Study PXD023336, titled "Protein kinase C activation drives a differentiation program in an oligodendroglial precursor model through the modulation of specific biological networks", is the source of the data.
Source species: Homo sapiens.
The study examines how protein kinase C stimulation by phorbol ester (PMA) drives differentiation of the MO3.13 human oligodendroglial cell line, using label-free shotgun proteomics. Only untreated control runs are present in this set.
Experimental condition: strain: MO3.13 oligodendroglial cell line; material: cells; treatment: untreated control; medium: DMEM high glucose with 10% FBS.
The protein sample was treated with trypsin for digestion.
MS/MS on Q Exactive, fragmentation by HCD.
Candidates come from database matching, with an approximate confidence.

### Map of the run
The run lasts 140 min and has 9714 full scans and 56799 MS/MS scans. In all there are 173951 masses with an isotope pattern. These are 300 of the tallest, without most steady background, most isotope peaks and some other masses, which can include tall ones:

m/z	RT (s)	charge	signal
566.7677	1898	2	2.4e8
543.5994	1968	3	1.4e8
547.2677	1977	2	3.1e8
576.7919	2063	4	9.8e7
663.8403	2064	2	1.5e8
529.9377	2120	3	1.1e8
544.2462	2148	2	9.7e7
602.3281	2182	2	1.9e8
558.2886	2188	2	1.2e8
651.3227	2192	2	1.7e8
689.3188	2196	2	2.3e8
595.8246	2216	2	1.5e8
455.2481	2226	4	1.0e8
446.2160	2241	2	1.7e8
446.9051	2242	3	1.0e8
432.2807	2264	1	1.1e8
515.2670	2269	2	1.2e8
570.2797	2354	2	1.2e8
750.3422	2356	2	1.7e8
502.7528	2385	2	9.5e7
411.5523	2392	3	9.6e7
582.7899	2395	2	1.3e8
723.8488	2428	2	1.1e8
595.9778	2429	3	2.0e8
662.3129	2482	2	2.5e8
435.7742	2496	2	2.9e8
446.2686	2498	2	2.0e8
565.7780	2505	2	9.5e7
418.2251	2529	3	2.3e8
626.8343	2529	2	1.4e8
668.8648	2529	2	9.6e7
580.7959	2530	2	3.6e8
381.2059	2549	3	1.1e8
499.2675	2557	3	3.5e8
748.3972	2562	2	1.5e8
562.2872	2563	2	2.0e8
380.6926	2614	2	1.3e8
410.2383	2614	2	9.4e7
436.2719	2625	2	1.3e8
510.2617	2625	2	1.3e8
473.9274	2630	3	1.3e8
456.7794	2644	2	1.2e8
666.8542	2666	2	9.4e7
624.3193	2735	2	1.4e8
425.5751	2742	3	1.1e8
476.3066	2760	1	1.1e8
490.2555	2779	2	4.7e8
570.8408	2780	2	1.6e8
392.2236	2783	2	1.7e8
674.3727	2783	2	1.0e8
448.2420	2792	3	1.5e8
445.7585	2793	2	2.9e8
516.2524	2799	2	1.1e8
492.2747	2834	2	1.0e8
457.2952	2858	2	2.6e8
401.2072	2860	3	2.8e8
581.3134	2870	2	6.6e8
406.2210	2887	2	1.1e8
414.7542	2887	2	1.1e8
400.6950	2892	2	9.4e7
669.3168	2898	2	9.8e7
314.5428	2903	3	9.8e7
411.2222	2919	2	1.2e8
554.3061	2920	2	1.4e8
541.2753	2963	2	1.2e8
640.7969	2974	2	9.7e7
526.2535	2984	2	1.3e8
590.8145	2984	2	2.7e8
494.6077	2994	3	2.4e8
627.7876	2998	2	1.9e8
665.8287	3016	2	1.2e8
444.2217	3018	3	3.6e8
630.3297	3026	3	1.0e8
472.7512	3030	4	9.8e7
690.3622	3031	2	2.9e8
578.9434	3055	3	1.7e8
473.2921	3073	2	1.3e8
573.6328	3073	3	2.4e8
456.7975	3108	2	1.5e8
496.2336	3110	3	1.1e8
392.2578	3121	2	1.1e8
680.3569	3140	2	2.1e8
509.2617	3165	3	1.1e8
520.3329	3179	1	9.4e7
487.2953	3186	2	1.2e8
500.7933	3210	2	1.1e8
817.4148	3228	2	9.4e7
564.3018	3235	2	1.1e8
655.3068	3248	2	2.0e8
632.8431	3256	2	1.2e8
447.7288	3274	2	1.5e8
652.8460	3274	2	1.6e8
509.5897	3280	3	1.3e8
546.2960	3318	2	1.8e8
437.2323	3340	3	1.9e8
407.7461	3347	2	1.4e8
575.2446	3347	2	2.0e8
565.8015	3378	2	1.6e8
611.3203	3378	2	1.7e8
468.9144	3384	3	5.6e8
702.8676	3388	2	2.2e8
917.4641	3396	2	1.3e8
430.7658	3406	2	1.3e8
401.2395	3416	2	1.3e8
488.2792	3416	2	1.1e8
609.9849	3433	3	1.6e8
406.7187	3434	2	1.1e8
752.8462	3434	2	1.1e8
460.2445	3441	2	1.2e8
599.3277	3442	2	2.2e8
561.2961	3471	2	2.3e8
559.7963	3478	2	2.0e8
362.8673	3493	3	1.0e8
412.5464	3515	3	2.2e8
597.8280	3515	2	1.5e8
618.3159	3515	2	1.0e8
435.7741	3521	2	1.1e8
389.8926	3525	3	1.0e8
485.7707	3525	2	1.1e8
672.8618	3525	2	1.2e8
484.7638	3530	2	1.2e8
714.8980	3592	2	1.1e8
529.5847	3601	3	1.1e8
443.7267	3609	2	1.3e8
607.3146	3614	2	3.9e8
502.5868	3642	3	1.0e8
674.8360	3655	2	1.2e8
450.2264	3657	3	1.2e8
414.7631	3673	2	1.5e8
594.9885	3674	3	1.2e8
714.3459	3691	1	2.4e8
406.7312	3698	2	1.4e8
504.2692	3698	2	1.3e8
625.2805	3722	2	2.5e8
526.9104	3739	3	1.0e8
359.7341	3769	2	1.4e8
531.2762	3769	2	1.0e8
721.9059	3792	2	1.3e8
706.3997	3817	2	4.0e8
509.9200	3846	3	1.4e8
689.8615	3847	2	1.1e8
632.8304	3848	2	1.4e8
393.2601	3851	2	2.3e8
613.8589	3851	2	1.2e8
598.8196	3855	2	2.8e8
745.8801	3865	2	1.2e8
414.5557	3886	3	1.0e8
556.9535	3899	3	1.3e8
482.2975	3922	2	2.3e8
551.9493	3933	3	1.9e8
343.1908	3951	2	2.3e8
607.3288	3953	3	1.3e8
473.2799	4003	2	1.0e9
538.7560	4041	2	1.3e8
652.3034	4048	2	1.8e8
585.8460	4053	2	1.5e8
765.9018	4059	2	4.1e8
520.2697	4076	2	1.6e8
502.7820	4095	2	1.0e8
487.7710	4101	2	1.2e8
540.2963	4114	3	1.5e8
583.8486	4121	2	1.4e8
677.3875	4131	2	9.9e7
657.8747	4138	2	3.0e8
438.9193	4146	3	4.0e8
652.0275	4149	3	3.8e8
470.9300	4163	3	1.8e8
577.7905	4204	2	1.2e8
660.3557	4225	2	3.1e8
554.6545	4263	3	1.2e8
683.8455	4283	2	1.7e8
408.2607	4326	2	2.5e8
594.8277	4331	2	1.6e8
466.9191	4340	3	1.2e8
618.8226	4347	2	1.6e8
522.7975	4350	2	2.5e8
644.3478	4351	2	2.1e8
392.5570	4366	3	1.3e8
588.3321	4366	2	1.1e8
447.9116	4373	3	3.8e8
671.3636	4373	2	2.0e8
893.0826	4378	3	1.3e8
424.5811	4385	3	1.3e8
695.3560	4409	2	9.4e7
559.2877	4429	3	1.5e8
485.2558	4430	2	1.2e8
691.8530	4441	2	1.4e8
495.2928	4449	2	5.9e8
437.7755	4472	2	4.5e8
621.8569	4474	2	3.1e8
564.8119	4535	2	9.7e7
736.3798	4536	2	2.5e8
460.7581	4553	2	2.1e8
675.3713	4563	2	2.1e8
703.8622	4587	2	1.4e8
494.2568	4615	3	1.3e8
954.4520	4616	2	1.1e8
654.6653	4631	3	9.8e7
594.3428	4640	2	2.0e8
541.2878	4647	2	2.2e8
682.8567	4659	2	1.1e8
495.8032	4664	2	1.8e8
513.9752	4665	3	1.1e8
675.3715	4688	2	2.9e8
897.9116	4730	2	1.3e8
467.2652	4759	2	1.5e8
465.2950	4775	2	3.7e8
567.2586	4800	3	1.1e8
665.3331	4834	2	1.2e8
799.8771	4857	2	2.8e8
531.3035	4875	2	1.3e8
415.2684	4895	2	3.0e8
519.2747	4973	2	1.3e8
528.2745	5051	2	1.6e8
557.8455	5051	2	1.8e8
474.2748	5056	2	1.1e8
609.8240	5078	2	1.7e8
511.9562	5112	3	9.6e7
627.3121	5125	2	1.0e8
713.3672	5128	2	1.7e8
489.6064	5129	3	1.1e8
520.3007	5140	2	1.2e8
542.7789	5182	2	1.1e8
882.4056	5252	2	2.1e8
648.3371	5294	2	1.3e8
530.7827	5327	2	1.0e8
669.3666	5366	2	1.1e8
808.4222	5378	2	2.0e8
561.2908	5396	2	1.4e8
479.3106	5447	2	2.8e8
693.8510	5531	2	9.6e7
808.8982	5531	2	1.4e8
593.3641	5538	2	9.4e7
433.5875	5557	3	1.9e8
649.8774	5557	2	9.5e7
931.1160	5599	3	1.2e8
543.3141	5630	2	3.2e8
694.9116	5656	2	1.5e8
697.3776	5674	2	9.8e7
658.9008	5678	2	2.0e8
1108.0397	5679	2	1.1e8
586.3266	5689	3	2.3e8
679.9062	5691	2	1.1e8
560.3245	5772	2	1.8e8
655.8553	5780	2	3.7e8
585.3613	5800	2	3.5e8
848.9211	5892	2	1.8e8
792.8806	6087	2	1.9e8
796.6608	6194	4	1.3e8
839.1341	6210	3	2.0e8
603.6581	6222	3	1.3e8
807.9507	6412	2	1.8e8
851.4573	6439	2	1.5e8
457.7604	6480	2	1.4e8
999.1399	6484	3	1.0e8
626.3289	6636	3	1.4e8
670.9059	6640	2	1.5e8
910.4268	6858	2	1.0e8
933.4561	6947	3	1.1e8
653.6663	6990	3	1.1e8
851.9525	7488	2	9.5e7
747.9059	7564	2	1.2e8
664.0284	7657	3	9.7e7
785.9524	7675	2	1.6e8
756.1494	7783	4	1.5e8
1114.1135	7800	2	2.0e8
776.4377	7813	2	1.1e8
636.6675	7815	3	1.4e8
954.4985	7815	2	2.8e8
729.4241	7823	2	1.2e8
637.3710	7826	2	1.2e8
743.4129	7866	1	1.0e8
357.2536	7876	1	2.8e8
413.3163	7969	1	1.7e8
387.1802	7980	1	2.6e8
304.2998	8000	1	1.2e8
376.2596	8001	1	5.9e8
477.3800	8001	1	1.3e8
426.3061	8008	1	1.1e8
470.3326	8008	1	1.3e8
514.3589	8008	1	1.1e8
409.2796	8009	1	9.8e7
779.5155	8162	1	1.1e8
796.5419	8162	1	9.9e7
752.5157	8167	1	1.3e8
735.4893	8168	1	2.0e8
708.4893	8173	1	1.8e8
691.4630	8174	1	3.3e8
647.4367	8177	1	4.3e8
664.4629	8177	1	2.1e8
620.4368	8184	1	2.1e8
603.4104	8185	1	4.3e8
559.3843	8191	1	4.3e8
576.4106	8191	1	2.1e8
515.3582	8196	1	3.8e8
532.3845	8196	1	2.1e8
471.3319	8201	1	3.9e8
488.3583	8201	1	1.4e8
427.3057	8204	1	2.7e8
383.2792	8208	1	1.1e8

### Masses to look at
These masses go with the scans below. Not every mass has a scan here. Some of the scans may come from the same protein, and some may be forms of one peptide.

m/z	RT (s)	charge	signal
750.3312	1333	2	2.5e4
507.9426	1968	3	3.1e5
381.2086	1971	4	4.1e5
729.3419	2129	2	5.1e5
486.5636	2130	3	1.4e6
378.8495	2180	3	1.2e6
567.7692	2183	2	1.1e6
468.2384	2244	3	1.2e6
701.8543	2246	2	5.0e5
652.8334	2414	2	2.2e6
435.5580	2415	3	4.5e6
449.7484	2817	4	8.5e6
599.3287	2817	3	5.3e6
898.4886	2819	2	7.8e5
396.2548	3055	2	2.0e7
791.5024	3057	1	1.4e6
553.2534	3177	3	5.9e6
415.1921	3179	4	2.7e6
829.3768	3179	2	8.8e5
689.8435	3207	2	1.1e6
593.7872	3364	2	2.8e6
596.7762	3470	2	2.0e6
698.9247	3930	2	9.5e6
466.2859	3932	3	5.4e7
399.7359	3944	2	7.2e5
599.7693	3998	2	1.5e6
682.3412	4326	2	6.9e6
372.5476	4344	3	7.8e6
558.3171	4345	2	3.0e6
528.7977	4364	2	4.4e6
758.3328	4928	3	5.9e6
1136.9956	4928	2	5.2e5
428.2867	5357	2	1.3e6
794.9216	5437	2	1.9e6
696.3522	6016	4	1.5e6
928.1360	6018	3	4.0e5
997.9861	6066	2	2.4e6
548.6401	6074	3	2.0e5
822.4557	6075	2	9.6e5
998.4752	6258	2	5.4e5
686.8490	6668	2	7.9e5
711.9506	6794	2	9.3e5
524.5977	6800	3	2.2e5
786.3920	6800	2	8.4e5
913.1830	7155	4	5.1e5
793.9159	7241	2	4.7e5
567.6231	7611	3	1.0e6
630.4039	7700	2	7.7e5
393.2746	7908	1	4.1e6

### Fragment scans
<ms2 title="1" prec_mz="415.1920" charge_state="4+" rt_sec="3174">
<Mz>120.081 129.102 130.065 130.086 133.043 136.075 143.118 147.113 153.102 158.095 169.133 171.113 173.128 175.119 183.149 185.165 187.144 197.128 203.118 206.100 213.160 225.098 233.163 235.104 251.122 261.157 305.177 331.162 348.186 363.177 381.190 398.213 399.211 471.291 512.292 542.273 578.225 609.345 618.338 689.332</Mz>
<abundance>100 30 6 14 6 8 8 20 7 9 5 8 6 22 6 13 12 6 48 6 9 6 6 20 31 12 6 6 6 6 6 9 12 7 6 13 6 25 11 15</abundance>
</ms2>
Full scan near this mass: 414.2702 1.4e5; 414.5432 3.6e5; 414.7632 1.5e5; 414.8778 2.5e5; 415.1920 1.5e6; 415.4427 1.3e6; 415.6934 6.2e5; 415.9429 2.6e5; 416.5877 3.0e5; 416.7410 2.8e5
Annotation:
120.081 → immonium F
129.102 → y1-H2O
147.113 → y1
689.332 → y6
130.086 → y1-NH3
542.273 → y5
261.157 → y2
398.213 → y3
381.190 → y3-NH3
133.043 → immonium C(cam)
331.162 → b3
578.225 → b5
Best candidate: KSDC(cam)SLFMFGSHNK
Confidence: confident

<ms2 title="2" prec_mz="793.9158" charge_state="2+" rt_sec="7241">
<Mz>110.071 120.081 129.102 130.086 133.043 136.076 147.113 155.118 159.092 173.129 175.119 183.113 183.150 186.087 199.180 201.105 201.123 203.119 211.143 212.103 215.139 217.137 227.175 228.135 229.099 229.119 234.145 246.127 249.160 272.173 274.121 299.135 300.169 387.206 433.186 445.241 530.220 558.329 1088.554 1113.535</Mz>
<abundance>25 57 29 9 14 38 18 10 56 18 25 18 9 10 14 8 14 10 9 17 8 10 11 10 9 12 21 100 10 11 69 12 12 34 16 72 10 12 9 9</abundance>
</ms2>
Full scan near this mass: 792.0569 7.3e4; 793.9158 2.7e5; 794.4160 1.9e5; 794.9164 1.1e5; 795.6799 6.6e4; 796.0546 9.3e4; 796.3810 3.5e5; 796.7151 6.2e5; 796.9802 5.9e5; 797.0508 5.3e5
Annotation:
246.127 → a2
445.241 → y4
274.121 → b2
159.092 → immonium W
387.206 → b3
129.102 → y1-H2O
234.145 → y2
147.113 → y1
212.103 → int. PN
201.123 → int. DI-CO
133.043 → a1
199.180 → int. LI-CO
558.329 → y5
229.119 → int. DI
299.135 → int. PNS
300.169 → int. LW
227.175 → int. LI
130.086 → y1-NH3
183.150 → int. LP-CO
211.143 → int. LP
Best candidate: C(cam)LILWDDILPNSK
Confidence: confident

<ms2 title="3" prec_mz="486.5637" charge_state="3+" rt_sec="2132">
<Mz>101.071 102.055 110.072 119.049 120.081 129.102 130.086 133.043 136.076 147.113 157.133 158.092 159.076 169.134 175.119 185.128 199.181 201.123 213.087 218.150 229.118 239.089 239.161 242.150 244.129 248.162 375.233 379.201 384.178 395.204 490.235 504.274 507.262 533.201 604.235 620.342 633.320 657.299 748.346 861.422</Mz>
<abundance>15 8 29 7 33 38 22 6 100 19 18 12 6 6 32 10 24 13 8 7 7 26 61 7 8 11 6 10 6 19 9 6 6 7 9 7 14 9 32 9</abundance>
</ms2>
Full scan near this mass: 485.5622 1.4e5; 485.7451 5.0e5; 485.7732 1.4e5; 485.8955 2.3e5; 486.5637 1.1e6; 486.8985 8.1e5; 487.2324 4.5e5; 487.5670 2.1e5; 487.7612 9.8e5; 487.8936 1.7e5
Annotation:
136.076 → immonium Y
129.102 → y1-H2O
130.086 → y1-NH3
147.113 → y1
101.071 → immonium Q
248.162 → y2
379.201 → y3
604.235 → b5
490.235 → y4-NH3
102.055 → immonium E
244.129 → b2
533.201 → b4
620.342 → y5
507.262 → y4
133.043 → immonium C(cam)
Best candidate: KDC(cam)EAYALQMTK
Confidence: confident

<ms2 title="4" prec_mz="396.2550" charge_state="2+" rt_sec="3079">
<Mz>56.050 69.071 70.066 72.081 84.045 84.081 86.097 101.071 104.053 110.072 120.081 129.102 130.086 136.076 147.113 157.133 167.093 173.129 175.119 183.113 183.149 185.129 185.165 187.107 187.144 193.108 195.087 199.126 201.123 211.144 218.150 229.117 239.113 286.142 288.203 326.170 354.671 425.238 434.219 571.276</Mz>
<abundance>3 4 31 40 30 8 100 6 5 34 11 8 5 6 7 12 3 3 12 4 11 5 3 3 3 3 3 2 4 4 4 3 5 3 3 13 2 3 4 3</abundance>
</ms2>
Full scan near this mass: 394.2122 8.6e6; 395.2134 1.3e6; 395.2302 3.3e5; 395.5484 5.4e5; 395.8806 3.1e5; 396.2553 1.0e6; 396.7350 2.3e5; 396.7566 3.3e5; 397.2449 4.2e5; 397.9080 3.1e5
Annotation:
86.097 → immonium L/I
157.133 → a2
84.081 → immonium K-NH3
129.102 → y1-H2O
147.113 → y1
136.076 → immonium Y
130.086 → y1-NH3
185.129 → b2
201.123 → y2-NH3
218.150 → y2
Best candidate: LAILYAK
Confidence: probable

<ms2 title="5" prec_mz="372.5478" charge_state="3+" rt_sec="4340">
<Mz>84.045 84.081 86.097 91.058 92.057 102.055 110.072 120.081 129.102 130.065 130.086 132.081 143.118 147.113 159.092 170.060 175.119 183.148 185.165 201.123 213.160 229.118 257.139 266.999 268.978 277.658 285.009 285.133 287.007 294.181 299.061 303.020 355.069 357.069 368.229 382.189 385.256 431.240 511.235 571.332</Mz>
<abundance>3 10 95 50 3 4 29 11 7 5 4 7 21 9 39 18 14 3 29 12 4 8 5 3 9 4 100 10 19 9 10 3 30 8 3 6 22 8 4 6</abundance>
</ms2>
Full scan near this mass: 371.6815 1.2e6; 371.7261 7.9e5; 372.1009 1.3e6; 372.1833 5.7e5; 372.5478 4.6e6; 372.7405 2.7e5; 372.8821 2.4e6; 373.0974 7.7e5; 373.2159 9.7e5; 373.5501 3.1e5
Annotation:
86.097 → immonium L/I
110.072 → immonium H
185.165 → a2
120.081 → immonium F
84.081 → immonium K-NH3
294.181 → y2
147.113 → y1
431.240 → y3
129.102 → y1-H2O
382.189 → int. MIH
102.055 → immonium E
130.086 → y1-NH3
213.160 → b2
511.235 → int. EMIH
84.045 → immonium E-H2O
Best candidate: VIVEMIHFK
Confidence: probable

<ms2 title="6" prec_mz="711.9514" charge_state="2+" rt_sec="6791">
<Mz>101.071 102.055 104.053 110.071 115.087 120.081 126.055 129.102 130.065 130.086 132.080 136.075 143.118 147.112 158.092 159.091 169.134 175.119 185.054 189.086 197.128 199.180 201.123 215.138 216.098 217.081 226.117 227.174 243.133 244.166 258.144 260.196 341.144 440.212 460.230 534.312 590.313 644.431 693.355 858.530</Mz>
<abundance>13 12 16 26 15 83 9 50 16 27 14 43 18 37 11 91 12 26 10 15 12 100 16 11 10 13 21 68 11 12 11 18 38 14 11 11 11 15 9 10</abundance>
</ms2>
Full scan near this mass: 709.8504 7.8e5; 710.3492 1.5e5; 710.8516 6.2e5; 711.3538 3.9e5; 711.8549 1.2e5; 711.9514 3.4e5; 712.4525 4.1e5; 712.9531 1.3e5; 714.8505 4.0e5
Annotation:
199.180 → a2
227.174 → b2
129.102 → y1-H2O
341.144 → int. PQD
147.112 → y1
130.086 → y1-NH3
260.196 → y2
644.431 → y6
440.212 → int. PQDV
101.071 → immonium Q
858.530 → y8
Best candidate: IIIPQDVGLTILK
Confidence: probable

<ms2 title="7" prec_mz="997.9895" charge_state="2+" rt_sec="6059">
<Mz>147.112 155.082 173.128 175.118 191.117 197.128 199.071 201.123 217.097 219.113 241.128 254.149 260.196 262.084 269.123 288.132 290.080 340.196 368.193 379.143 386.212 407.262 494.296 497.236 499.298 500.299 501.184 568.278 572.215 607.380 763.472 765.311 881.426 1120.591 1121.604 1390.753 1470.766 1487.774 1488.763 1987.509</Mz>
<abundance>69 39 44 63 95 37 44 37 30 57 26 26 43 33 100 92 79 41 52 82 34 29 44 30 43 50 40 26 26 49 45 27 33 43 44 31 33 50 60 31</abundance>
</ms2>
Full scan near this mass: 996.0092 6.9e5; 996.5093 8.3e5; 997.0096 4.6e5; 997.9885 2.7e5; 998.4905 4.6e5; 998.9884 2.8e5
Annotation:
269.123 → int. PGN
191.117 → a2
379.143 → b3
147.112 → y1
219.113 → b2
368.193 → int. PGNV
1487.774 → y14
607.380 → y5
763.472 → y7
494.296 → y4
1121.604 → y10 iso1
1120.591 → y10
260.196 → y2
1470.766 → y14-NH3
497.236 → int. PGNVE
407.262 → y3
Best candidate: AFC(cam)EPGNVENNGVLSFIK
Confidence: confident

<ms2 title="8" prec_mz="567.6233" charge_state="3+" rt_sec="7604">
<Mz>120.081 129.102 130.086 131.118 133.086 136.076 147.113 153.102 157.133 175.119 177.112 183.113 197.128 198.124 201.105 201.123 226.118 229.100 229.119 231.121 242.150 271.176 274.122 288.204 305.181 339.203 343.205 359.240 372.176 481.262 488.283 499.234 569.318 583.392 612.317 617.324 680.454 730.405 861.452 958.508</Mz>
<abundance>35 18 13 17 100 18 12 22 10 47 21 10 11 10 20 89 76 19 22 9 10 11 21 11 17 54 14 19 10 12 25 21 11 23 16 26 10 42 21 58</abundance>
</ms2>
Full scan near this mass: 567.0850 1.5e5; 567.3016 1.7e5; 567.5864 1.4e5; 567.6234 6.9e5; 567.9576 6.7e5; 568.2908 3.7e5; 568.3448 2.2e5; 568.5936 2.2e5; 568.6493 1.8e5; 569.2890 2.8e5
Annotation:
958.508 → y8
339.203 → int. PQL
175.119 → y1
730.405 → y6
617.324 → y5
488.283 → y4
861.452 → y7
499.234 → b4
274.122 → b2
359.240 → y3
612.317 → b5
271.176 → y2-NH3
288.204 → y2
372.176 → int. LEE
Best candidate: LC(cam)PQLMPMLEEALR
Confidence: confident

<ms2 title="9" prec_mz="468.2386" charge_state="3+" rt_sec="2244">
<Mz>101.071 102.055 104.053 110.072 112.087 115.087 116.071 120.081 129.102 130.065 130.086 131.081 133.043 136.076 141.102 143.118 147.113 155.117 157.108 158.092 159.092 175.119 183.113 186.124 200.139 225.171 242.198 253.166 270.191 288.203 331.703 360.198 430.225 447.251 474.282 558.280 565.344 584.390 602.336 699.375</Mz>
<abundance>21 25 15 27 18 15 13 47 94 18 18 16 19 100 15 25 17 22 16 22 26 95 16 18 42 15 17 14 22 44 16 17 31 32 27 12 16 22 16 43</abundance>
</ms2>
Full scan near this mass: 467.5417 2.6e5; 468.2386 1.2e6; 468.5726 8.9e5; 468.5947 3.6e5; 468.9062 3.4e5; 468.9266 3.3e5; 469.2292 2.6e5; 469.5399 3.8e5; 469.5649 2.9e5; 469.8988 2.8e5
Annotation:
175.119 → y1
288.203 → y2
430.225 → b3
474.282 → y3
159.092 → immonium W
102.055 → immonium E
158.092 → y1-NH3
270.191 → b2
101.071 → immonium Q
133.043 → immonium C(cam)
112.087 → immonium R-NH3
242.198 → a2
157.108 → y1-H2O
602.336 → y4
253.166 → b2-NH3
558.280 → b4
Best candidate: RLC(cam)QENQWLR
Confidence: confident

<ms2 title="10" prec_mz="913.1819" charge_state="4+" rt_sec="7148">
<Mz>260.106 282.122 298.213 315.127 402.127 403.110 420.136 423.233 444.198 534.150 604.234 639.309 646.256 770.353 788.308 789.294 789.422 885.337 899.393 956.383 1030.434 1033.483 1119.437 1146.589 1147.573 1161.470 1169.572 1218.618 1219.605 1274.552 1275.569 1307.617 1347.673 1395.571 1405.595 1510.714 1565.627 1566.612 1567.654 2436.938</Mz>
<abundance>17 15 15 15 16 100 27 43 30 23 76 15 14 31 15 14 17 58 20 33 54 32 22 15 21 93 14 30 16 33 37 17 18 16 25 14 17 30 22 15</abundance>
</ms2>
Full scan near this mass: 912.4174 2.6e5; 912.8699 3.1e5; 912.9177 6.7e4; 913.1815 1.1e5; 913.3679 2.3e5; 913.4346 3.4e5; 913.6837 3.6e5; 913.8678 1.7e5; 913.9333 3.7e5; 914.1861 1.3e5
Annotation: no ion series assigned
Best candidate: none found
Seems to contain ions of: QMC(cam)MIMMEMTDFTR, charge 2, m/z 912.87; its peaks: b2 260.106, b3 420.136, y3 423.233, y5 639.309, y6 770.353, y7 899.393, y8 1030.434, y9 1161.470, y10 1274.552, y11 1405.595, y12 1565.627

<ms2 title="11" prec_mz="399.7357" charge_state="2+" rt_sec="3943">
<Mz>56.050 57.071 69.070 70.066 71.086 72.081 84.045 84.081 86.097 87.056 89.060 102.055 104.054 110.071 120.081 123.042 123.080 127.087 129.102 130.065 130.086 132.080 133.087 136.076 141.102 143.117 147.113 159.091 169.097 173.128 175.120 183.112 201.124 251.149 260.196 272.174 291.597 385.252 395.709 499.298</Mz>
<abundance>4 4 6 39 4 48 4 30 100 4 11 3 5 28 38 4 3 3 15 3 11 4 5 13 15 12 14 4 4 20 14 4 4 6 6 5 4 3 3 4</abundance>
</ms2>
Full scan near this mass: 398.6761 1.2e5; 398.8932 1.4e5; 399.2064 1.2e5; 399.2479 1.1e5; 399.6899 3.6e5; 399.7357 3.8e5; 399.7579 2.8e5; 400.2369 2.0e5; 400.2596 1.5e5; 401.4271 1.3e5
Annotation: no ion series assigned
Best candidate: not identified

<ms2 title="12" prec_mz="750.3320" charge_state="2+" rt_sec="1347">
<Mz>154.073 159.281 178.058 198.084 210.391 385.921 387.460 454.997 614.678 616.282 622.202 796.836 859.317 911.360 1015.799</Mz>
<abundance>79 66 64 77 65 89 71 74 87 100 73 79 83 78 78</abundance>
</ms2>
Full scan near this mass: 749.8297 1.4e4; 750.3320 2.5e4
Annotation:
616.282 → b5
Best candidate: DGTRWC(cam)TDVFDK
Confidence: possible

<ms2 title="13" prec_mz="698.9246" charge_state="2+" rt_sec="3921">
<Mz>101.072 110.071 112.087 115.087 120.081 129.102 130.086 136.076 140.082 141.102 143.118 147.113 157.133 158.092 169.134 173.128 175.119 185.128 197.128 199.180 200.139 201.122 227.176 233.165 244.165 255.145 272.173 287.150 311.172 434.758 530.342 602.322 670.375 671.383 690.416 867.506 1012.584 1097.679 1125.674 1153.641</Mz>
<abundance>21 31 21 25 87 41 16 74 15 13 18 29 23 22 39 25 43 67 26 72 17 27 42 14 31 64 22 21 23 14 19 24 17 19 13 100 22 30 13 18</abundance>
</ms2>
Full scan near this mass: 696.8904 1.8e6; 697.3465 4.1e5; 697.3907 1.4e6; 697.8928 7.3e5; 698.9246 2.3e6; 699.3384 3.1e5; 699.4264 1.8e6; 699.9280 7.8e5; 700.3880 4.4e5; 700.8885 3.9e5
Annotation:
867.506 → y8
120.081 → immonium F
199.180 → a2
255.145 → y2-NH3
175.119 → y1
227.176 → b2
169.134 → int. PV-CO
1097.679 → a10
197.128 → int. PV
1012.584 → b9
158.092 → y1-NH3
272.173 → y2
101.072 → immonium Q
112.087 → immonium R-NH3
530.342 → b4
671.383 → y6
1153.641 → y10-NH3
690.416 → prec-NH3++
1125.674 → b10
Best candidate: ILFRPVASQLPR
Confidence: confident

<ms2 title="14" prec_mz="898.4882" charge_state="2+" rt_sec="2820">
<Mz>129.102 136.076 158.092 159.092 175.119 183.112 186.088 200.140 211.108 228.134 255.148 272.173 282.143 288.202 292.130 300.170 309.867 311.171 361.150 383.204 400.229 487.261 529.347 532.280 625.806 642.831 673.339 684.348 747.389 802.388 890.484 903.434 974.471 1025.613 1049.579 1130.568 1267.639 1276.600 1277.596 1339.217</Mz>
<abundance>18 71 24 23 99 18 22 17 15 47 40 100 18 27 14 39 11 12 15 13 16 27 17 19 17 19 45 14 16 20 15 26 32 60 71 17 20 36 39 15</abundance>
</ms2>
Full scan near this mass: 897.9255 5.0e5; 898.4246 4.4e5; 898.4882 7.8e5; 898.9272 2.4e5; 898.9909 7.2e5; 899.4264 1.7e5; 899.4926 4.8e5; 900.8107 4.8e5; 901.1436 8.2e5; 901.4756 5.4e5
Annotation:
272.173 → a2
175.119 → y1
136.076 → immonium Y
1049.579 → y9
300.170 → b2
288.202 → y2
158.092 → y1-NH3
159.092 → immonium W
1267.639 → b10
1130.568 → b9
529.347 → y4
625.806 → b10-NH3++
747.389 → b5
292.130 → int. YQ
Best candidate: WLYQRPQASHQLLR
Confidence: probable
Further peaks fit a co-eluting peptide: LNAGYSNTATEWSQPR, charge 2, m/z 897.92; its peaks: b2 228.134, y3 400.229, y4 487.261, y5 673.339, y6 802.388, y7 903.434, y8 974.471

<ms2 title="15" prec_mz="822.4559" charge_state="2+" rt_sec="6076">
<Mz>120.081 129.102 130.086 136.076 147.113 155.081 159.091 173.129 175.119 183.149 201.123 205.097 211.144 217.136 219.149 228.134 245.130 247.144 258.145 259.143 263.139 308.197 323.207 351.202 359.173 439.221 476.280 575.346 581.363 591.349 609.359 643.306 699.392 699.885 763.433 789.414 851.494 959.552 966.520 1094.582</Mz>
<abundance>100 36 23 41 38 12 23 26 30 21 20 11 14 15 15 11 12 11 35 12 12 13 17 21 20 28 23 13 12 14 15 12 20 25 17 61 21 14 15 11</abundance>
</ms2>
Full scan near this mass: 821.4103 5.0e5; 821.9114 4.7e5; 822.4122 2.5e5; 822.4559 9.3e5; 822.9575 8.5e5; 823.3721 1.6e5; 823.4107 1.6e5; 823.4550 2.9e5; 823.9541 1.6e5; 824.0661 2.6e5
Annotation:
120.081 → immonium F
789.414 → y7
136.076 → immonium Y
147.113 → y1
129.102 → y1-H2O
258.145 → y2-H2O
439.221 → y3
173.129 → int. SL-CO
130.086 → y1-NH3
183.149 → int. PL-CO
351.202 → int. PGPV
201.123 → int. SL
699.392 → y13++
217.136 → int. FP-CO
609.359 → int. PPLTSL
219.149 → a2
211.144 → int. PL
308.197 → int. PPL
643.306 → int. PGPVYE
155.081 → int. PG
245.130 → int. FP
263.139 → int. VY
247.144 → b2
Best candidate: VFPPLTSLPGPVYEK
Confidence: probable
Further peaks fit a co-eluting peptide: FGIDDQDYLVSLTR, charge 2, m/z 821.41; its peaks: y1 175.119, b2 205.097, y4 476.280, y7 851.494, y8 966.520, y9 1094.582

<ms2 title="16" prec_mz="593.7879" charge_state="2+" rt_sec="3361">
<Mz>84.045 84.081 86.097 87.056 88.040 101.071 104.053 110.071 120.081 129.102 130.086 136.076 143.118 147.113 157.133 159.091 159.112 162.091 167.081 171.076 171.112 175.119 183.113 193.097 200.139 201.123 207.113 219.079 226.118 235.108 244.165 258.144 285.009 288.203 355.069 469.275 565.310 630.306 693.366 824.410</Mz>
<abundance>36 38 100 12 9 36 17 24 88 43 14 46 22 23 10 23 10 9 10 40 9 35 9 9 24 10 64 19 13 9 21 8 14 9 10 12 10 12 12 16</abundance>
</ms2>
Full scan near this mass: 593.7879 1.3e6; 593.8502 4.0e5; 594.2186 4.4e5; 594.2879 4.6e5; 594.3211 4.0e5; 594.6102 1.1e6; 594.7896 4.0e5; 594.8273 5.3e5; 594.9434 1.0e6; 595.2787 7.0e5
Annotation:
86.097 → immonium L/I
120.081 → immonium F
207.113 → a2
136.076 → immonium Y
101.071 → immonium Q
84.045 → immonium Q-NH3
175.119 → y1
104.053 → immonium M
824.410 → y6
693.366 → y5
87.056 → immonium N
565.310 → y4
235.108 → b2
288.203 → y2
Best candidate: SFQMQYNLR
Confidence: confident

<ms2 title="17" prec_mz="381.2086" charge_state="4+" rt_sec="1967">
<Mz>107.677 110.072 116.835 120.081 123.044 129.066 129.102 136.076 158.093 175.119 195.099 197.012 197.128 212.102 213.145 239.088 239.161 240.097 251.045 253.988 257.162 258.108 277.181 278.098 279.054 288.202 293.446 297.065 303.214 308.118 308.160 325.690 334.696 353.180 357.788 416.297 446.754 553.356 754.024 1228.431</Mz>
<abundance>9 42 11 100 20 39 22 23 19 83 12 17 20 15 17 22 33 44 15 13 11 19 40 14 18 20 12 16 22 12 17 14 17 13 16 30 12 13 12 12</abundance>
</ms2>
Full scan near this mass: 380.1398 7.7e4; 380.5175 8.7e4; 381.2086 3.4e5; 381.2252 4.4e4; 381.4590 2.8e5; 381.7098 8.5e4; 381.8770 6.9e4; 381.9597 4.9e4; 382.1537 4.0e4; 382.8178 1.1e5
Annotation:
175.119 → y1
240.097 → b2-H2O
110.072 → immonium H
277.181 → y4++
416.297 → y3
303.214 → y2
158.093 → y1-NH3
258.108 → b2
334.696 → y5++
325.690 → y5-H2O++
353.180 → b3-H2O
553.356 → y4
446.754 → y7-NH3++
Best candidate: EQIQNQLDHLKR
Confidence: confident

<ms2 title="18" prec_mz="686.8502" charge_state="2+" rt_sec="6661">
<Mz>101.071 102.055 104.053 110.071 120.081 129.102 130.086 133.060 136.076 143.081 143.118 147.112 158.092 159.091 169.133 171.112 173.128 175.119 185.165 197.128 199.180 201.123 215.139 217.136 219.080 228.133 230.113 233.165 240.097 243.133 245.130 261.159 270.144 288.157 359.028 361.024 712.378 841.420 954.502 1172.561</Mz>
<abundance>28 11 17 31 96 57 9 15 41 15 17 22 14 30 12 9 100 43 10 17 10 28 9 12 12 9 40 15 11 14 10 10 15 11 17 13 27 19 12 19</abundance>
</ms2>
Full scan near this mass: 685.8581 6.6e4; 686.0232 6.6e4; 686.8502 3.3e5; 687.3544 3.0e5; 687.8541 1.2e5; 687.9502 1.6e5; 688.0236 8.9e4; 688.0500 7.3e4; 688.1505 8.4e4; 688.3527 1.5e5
Annotation:
173.128 → a2
120.081 → immonium F
175.119 → y1
136.076 → immonium Y
201.123 → b2
712.378 → y5
841.420 → y6
104.053 → immonium M
233.165 → int. FI-CO
270.144 → b3-H2O
243.133 → int. LE
158.092 → y1-NH3
219.080 → int. SM
954.502 → y7
217.136 → int. ML-CO
102.055 → immonium E
288.157 → b3
245.130 → int. ML
261.159 → int. FI
215.139 → int. LE-CO
228.133 → int. IN
Best candidate: TVSMLEYFINR
Confidence: confident

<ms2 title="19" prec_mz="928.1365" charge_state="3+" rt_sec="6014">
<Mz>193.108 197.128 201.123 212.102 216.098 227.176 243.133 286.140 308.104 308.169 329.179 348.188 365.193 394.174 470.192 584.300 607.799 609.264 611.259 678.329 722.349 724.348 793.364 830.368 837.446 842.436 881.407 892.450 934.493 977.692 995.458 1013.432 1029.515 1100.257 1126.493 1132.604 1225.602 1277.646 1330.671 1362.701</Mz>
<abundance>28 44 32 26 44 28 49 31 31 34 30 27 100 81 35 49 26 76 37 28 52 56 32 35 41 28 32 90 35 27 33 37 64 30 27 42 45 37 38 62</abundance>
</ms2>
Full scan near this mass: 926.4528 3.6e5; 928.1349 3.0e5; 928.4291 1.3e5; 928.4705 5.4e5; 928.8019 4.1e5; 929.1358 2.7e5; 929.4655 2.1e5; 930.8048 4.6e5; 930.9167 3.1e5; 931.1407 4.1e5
Annotation:
365.193 → b3
892.450 → y8
394.174 → y3
609.264 → y5
1029.515 → y9
724.348 → b6
722.349 → y6
1330.671 → y12
611.259 → b5
308.169 → int. LHG
793.364 → b7-H2O
329.179 → int. LSQ
Best candidate: VQHMDLSNSVIEVSTLHGILSQC(cam)SK
Confidence: probable

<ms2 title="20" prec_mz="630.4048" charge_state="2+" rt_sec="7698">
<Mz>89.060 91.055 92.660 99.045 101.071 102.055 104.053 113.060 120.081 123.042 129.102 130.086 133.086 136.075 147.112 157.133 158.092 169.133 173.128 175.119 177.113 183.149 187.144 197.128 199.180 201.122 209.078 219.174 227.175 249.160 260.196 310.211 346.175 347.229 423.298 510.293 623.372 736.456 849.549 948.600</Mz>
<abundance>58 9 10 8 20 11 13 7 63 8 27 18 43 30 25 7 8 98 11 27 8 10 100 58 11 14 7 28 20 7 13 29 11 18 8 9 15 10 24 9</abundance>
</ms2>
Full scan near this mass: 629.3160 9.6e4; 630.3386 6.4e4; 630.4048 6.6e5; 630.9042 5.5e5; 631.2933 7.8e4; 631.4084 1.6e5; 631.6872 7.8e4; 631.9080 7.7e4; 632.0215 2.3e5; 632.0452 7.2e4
Annotation:
187.144 → a2
197.128 → b2-H2O
136.075 → immonium Y
310.211 → int. LPV
129.102 → y1-H2O
147.112 → y1
849.549 → y7
130.086 → y1-NH3
347.229 → y3
623.372 → y5
260.196 → y2
736.456 → y6
510.293 → y4
948.600 → y8
423.298 → int. LPVL
Best candidate: TLPVLLLYSIK
Confidence: confident

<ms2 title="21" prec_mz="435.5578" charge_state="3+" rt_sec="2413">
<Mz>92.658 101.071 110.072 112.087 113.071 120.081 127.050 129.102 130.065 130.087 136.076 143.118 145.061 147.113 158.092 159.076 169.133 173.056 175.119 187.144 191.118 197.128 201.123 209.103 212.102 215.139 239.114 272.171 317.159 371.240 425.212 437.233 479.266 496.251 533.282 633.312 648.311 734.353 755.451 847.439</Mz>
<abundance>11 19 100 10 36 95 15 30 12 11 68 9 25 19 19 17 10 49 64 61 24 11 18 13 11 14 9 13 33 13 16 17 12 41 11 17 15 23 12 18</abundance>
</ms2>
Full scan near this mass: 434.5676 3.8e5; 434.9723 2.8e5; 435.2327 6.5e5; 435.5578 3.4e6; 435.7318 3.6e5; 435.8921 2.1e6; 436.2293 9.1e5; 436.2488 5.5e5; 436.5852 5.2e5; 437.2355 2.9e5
Annotation:
110.072 → immonium H
136.076 → immonium Y
175.119 → y1
187.144 → int. TI-CO
173.056 → b2
496.251 → y4
317.159 → y5++
145.061 → a2
734.353 → y6
158.092 → y1-NH3
847.439 → y7
633.312 → y5
425.212 → y3
215.139 → int. TI
209.103 → int. HA
197.128 → int. TI-H2O
112.087 → immonium R-NH3
239.114 → int. TH
Best candidate: DGATILTHAYSR
Confidence: confident

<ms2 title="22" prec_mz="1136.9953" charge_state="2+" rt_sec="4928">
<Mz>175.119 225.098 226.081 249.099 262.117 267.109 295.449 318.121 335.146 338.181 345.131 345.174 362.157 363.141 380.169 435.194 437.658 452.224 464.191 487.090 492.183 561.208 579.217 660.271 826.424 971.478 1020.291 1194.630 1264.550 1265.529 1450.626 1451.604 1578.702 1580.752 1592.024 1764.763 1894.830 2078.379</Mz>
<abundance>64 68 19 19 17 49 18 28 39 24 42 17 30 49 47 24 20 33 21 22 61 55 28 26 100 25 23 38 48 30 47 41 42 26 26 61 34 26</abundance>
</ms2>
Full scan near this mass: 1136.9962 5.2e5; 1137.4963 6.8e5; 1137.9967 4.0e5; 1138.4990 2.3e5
Annotation:
826.424 → y6
225.098 → b2-H2O
175.119 → y1
492.183 → b4-NH3
1764.763 → y13
267.109 → int. HE
363.141 → b3-NH3
1264.550 → y9
380.169 → b3
1450.626 → y10
1578.702 → y11
452.224 → y3
362.157 → b3-H2O
579.217 → b5-NH3
435.194 → y3-NH3
338.181 → y2
249.099 → int. HE-H2O
226.081 → b2-NH3
262.117 → int. NF
Best candidate: QNHESVQWC(cam)YDNFINYR
Confidence: confident

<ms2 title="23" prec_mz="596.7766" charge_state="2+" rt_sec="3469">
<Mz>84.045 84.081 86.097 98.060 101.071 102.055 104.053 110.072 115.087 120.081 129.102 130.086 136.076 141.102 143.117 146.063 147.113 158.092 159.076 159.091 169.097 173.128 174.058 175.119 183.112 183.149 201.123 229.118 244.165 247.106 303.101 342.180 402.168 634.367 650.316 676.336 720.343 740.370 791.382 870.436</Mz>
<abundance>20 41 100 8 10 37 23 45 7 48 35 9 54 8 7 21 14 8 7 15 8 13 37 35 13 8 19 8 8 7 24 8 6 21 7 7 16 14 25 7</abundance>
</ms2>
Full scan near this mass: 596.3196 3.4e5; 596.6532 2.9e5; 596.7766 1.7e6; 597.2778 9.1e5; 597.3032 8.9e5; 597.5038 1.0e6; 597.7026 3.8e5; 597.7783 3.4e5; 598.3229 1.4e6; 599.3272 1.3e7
Annotation:
86.097 → immonium L/I
102.055 → immonium E
174.058 → b1
175.119 → y1
791.382 → y7
303.101 → b2
104.053 → immonium M
146.063 → a1
84.045 → immonium E-H2O
720.343 → y6
158.092 → y1-NH3
402.168 → b3
Best candidate: (ac)-MEVAANC(cam)SLR
Confidence: confident

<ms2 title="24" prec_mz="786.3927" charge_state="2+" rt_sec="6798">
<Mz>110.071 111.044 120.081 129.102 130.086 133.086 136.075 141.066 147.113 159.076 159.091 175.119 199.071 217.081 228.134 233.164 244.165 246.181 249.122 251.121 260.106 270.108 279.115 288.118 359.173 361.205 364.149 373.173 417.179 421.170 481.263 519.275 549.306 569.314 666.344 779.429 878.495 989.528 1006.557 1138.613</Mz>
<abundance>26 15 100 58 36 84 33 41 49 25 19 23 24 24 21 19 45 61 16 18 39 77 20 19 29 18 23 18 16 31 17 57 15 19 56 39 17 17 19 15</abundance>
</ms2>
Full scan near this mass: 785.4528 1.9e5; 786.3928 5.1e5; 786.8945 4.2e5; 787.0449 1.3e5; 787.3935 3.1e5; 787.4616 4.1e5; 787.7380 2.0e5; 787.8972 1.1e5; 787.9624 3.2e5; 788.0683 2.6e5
Annotation:
120.081 → immonium F
270.108 → b3-H2O
246.181 → y2
129.102 → y1-H2O
519.275 → y5
666.344 → y6
147.113 → y1
141.066 → b2-H2O
260.106 → int. MQ
779.429 → y7
130.086 → y1-NH3
421.170 → int. FGTD
359.173 → int. MQV
159.076 → b2
217.081 → int. SE
199.071 → int. SE-H2O
364.149 → int. SEF
228.134 → int. QV
279.115 → int. FM
288.118 → b3
1006.557 → y9
251.121 → int. FM-CO
373.173 → int. GTDV
361.205 → y3
989.528 → y9-NH3
878.495 → y8
417.179 → b4-H2O
Best candidate: ASEFMQVIFGTDVK
Confidence: confident

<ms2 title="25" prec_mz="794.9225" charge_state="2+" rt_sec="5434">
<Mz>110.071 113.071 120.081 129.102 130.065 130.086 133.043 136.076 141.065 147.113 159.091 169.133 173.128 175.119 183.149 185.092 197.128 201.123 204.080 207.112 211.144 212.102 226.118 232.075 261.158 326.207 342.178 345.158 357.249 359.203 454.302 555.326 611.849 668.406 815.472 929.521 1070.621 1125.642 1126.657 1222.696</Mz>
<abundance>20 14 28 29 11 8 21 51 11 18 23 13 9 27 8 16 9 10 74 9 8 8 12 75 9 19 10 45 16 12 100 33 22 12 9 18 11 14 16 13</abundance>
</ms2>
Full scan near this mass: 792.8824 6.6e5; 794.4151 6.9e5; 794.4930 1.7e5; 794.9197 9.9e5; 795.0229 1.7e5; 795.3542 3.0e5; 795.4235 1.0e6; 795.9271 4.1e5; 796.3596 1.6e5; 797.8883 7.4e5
Annotation:
454.302 → y4
232.075 → b2
204.080 → a2
345.158 → b3
129.102 → y1-H2O
120.081 → immonium F
133.043 → a1
147.113 → y1
357.249 → y3
185.092 → int. SP
1070.621 → y10
201.123 → int. LS
173.128 → int. LS-CO
183.149 → int. PI-CO
211.144 → int. PI
130.086 → y1-NH3
Best candidate: C(cam)ALSSPSLAFTPPIK
Confidence: probable

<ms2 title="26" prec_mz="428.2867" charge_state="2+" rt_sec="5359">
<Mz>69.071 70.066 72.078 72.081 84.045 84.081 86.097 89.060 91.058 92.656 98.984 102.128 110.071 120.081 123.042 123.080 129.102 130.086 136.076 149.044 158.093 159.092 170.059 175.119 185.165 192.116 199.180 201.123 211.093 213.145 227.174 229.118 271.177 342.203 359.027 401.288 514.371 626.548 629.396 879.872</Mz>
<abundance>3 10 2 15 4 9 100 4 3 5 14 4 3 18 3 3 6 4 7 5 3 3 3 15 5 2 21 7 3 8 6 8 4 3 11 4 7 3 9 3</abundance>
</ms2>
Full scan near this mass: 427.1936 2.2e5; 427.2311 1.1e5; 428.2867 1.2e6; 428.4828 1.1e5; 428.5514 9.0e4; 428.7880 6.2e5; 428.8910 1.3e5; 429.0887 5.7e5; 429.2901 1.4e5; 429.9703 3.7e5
Annotation:
86.097 → immonium L/I
199.180 → a2
175.119 → y1
629.396 → y5
229.118 → int. ID
514.371 → y4
201.123 → int. ID-CO
227.174 → b2
271.177 → y2-NH3
401.288 → y3
158.093 → y1-NH3
342.203 → b3
Best candidate: LIDILLR
Confidence: probable

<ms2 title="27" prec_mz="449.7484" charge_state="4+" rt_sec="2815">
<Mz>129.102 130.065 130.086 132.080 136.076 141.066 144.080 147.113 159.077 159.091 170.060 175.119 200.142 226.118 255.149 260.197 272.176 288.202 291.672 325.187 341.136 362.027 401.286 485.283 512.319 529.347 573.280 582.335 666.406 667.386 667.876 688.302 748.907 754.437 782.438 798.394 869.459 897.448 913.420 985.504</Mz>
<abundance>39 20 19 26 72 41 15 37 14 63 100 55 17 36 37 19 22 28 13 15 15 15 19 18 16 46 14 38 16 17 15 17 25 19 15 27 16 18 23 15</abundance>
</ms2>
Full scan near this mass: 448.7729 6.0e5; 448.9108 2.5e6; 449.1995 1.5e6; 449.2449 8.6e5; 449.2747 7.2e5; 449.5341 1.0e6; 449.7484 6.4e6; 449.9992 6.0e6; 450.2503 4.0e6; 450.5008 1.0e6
Same neutral mass as scan 14, at another charge and at about the same time. The peaks in common include that scan's y1, y2 and y4.
Annotation:
136.076 → immonium Y
159.091 → immonium W
175.119 → y1
529.347 → y4
288.202 → y2
748.907 → y12++
272.176 → a2
401.286 → y3
667.386 → y11++
512.319 → y4-NH3
666.406 → y5
325.187 → y5-NH3++
573.280 → b4-H2O
Best candidate: WLYQRPQASHQLLR
Confidence: confident

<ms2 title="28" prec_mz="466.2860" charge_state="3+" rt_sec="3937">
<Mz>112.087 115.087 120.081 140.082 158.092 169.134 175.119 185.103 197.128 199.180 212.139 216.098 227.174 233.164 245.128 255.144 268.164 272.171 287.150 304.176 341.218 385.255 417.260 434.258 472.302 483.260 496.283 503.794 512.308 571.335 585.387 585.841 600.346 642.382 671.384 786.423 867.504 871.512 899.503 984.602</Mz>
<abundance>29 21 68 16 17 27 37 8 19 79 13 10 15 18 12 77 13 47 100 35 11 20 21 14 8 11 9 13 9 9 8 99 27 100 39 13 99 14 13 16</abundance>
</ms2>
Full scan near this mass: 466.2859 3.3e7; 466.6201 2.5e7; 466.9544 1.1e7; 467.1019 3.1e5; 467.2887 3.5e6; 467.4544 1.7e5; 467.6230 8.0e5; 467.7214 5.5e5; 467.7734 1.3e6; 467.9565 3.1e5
The same neutral mass as scan 13, at another charge and at about the same time. The peaks in common include scan 13's b2, y1, y2, y6 and y8.
Annotation:
642.382 → y11++
867.504 → y8
585.841 → y10++
199.180 → a2
255.144 → y2-NH3
120.081 → immonium F
272.171 → y2
671.384 → y6
175.119 → y1
304.176 → int. FR
112.087 → immonium R-NH3
600.346 → y5
169.134 → int. PV-CO
417.260 → int. LFR
385.255 → y3
197.128 → int. PV
158.092 → y1-NH3
227.174 → b2
434.258 → y8++
503.794 → y9-NH3++
268.164 → int. PVA
483.260 → int. PVASQ
216.098 → int. SQ
496.283 → y4-NH3
512.308 → y9++
Best candidate: ILFRPVASQLPR
Confidence: confident

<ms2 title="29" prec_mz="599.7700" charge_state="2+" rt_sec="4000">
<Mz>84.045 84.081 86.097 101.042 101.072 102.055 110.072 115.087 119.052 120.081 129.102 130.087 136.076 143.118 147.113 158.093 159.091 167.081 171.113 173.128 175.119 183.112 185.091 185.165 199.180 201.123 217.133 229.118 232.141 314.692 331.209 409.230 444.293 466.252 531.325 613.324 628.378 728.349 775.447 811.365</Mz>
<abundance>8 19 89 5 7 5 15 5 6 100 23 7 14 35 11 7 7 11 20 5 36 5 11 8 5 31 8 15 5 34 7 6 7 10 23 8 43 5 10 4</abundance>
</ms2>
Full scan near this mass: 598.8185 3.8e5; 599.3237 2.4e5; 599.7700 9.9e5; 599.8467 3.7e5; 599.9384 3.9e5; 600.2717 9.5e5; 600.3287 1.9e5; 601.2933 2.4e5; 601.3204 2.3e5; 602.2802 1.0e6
Annotation:
120.081 → immonium F
86.097 → immonium L/I
175.119 → y1
201.123 → int. LD-CO
110.072 → immonium H
229.118 → int. LD
466.252 → y4
84.045 → a1
613.324 → y5
101.072 → immonium Q
158.093 → y1-NH3
409.230 → y3
728.349 → y6
Best candidate: (pyro)-QMLDDFGPHR
Confidence: confident

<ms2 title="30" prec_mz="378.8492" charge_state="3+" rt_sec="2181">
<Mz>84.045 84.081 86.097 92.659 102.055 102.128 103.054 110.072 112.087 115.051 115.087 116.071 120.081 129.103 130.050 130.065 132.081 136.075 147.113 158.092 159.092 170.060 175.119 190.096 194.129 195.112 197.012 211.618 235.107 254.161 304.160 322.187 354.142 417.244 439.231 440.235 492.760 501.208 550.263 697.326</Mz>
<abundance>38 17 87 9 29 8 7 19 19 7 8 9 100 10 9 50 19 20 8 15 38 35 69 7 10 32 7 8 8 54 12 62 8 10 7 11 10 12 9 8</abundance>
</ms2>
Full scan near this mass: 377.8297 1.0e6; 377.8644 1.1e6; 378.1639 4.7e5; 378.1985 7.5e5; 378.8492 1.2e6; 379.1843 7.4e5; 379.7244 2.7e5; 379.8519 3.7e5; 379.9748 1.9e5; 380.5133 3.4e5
Annotation:
120.081 → immonium F
175.119 → y1
322.187 → y2
254.161 → b2
159.092 → immonium W
84.045 → immonium E-H2O
102.055 → immonium E
112.087 → immonium R-NH3
158.092 → y1-NH3
440.235 → b3
211.618 → b3-H2O++
Best candidate: RPWEEDFR
Confidence: probable

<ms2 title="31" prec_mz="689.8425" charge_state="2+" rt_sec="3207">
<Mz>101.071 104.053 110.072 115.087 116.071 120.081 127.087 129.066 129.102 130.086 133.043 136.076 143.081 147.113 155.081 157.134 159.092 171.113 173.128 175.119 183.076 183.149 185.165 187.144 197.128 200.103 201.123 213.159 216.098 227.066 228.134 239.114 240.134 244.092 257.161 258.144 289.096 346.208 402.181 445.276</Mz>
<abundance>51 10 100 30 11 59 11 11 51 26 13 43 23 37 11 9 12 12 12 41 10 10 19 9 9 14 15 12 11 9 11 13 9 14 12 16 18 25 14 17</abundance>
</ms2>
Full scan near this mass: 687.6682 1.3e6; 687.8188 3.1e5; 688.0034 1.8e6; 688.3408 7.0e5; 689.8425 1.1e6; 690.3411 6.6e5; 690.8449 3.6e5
Annotation:
120.081 → immonium F
129.102 → y1-H2O
101.071 → immonium Q
147.113 → y1
115.087 → a2
130.086 → y1-NH3
346.208 → y3
143.081 → b2
445.276 → y4
258.144 → y2-NH3
402.181 → int. C(cam)QL
133.043 → immonium C(cam)
257.161 → y2-H2O
Best candidate: AAQDFC(cam)QLVAQK
Confidence: probable

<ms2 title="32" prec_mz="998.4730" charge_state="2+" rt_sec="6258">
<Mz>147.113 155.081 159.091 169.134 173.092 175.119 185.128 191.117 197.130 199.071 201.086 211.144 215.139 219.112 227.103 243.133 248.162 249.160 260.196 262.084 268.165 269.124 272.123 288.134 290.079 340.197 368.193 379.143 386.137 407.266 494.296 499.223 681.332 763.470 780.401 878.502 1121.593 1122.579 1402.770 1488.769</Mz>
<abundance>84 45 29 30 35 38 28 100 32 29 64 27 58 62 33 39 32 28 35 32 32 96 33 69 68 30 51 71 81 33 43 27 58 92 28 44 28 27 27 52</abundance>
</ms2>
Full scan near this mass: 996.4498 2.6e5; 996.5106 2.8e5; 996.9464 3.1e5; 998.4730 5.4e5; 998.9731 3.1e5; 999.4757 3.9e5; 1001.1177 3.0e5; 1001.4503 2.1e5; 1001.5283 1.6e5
Against scan 7, this peptide measures about 0.97 Da heavier. Recurring here: scan 7's b2, b3, y1, y2, y3, y4 and y7. Moved by the same mass: scan 7's y14 to 1488.769.
Annotation:
191.117 → a2
269.124 → int. PGN
763.470 → y7
147.113 → y1
379.143 → b3
219.112 → b2
1488.769 → y14
368.193 → int. PGNV
878.502 → y8
494.296 → y4
260.196 → y2
407.266 → y3
272.123 → int. N(deam)GV
1121.593 → y10
Best candidate: AFC(cam)EPGNVENN(deam)GVLSFIK
Confidence: confident

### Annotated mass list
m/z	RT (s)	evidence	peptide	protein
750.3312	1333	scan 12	DGTRWC(cam)TDVFDK (uncertain)	HSPA12A, if the peptide is right
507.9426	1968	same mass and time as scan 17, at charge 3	EQIQNQLDHLKR	TRIM27
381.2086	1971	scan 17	EQIQNQLDHLKR	TRIM27
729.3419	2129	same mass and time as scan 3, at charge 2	KDC(cam)EAYALQMTK	MTREX
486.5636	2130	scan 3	KDC(cam)EAYALQMTK	MTREX
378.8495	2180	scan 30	RPWEEDFR	RBM12B
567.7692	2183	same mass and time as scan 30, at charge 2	RPWEEDFR	RBM12B
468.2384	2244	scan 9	RLC(cam)QENQWLR	KLC1 (or a close relative)
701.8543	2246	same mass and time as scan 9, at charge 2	RLC(cam)QENQWLR	KLC1 (or a close relative)
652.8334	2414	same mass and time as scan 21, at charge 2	DGATILTHAYSR	EIF2B1
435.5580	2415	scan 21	DGATILTHAYSR	EIF2B1
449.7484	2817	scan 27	WLYQRPQASHQLLR	UROD
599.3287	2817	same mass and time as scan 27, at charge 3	WLYQRPQASHQLLR	UROD
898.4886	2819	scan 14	WLYQRPQASHQLLR	UROD
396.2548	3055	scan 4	LAILYAK	ST13 (or a close relative)
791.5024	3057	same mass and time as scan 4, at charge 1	LAILYAK	ST13 (or a close relative)
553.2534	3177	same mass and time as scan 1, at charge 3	KSDC(cam)SLFMFGSHNK	RPF2
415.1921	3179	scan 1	KSDC(cam)SLFMFGSHNK	RPF2
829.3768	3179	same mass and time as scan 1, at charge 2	KSDC(cam)SLFMFGSHNK	RPF2
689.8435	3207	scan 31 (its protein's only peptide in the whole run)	AAQDFC(cam)QLVAQK	NUS1 (rests on one peptide)
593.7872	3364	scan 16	SFQMQYNLR	DARS2
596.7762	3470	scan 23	(ac)-MEVAANC(cam)SLR	NUDCD1
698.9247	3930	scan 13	ILFRPVASQLPR	PHB1
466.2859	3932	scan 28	ILFRPVASQLPR	PHB1
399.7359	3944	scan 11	unassigned	-
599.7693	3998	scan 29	(pyro)-QMLDDFGPHR	UROD
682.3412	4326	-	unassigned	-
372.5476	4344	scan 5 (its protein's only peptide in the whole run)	VIVEMIHFK	STC2 (rests on one peptide)
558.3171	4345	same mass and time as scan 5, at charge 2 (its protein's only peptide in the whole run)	VIVEMIHFK	STC2 (rests on one peptide)
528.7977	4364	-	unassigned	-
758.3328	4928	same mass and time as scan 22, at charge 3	QNHESVQWC(cam)YDNFINYR	DHX15
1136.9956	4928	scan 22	QNHESVQWC(cam)YDNFINYR	DHX15
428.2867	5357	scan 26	LIDILLR	BIRC6 (or a close relative)
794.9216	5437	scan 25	C(cam)ALSSPSLAFTPPIK	NUP35
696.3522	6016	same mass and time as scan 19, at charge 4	VQHMDLSNSVIEVSTLHGILSQC(cam)SK	SKP2
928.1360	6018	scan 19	VQHMDLSNSVIEVSTLHGILSQC(cam)SK	SKP2
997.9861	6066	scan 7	AFC(cam)EPGNVENNGVLSFIK	YARS1
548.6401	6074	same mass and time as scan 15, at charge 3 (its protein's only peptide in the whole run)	VFPPLTSLPGPVYEK	ARHGAP4 (rests on one peptide)
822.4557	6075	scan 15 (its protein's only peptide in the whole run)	VFPPLTSLPGPVYEK	ARHGAP4 (rests on one peptide)
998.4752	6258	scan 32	AFC(cam)EPGNVENN(deam)GVLSFIK	YARS1
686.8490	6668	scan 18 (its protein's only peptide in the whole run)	TVSMLEYFINR	FAR2 (rests on one peptide)
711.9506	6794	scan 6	IIIPQDVGLTILK	HSPA12A
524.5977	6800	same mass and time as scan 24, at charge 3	ASEFMQVIFGTDVK	MAGEA9
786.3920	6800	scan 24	ASEFMQVIFGTDVK	MAGEA9
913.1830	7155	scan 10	unassigned	-
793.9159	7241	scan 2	C(cam)LILWDDILPNSK	ANAPC1
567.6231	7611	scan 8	LC(cam)PQLMPMLEEALR	IPO4
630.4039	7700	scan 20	TLPVLLLYSIK	BIRC6
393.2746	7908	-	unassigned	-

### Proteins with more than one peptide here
- Scans 14, 27 and 29: 2 peptides of Uroporphyrinogen decarboxylase (UROD, P06132). These scans cover residues 180-193 and 323-332 of its 367 residues.
- Scans 20 and 26: 2 peptides of Dual E2 ubiquitin-conjugating enzyme/E3 ubiquitin-protein ligase BIRC6 (BIRC6, Q9NR09). These scans cover residues 626-636 and 3396-3402 of its 4857 residues. 1 of the peptides could also come from a close relative.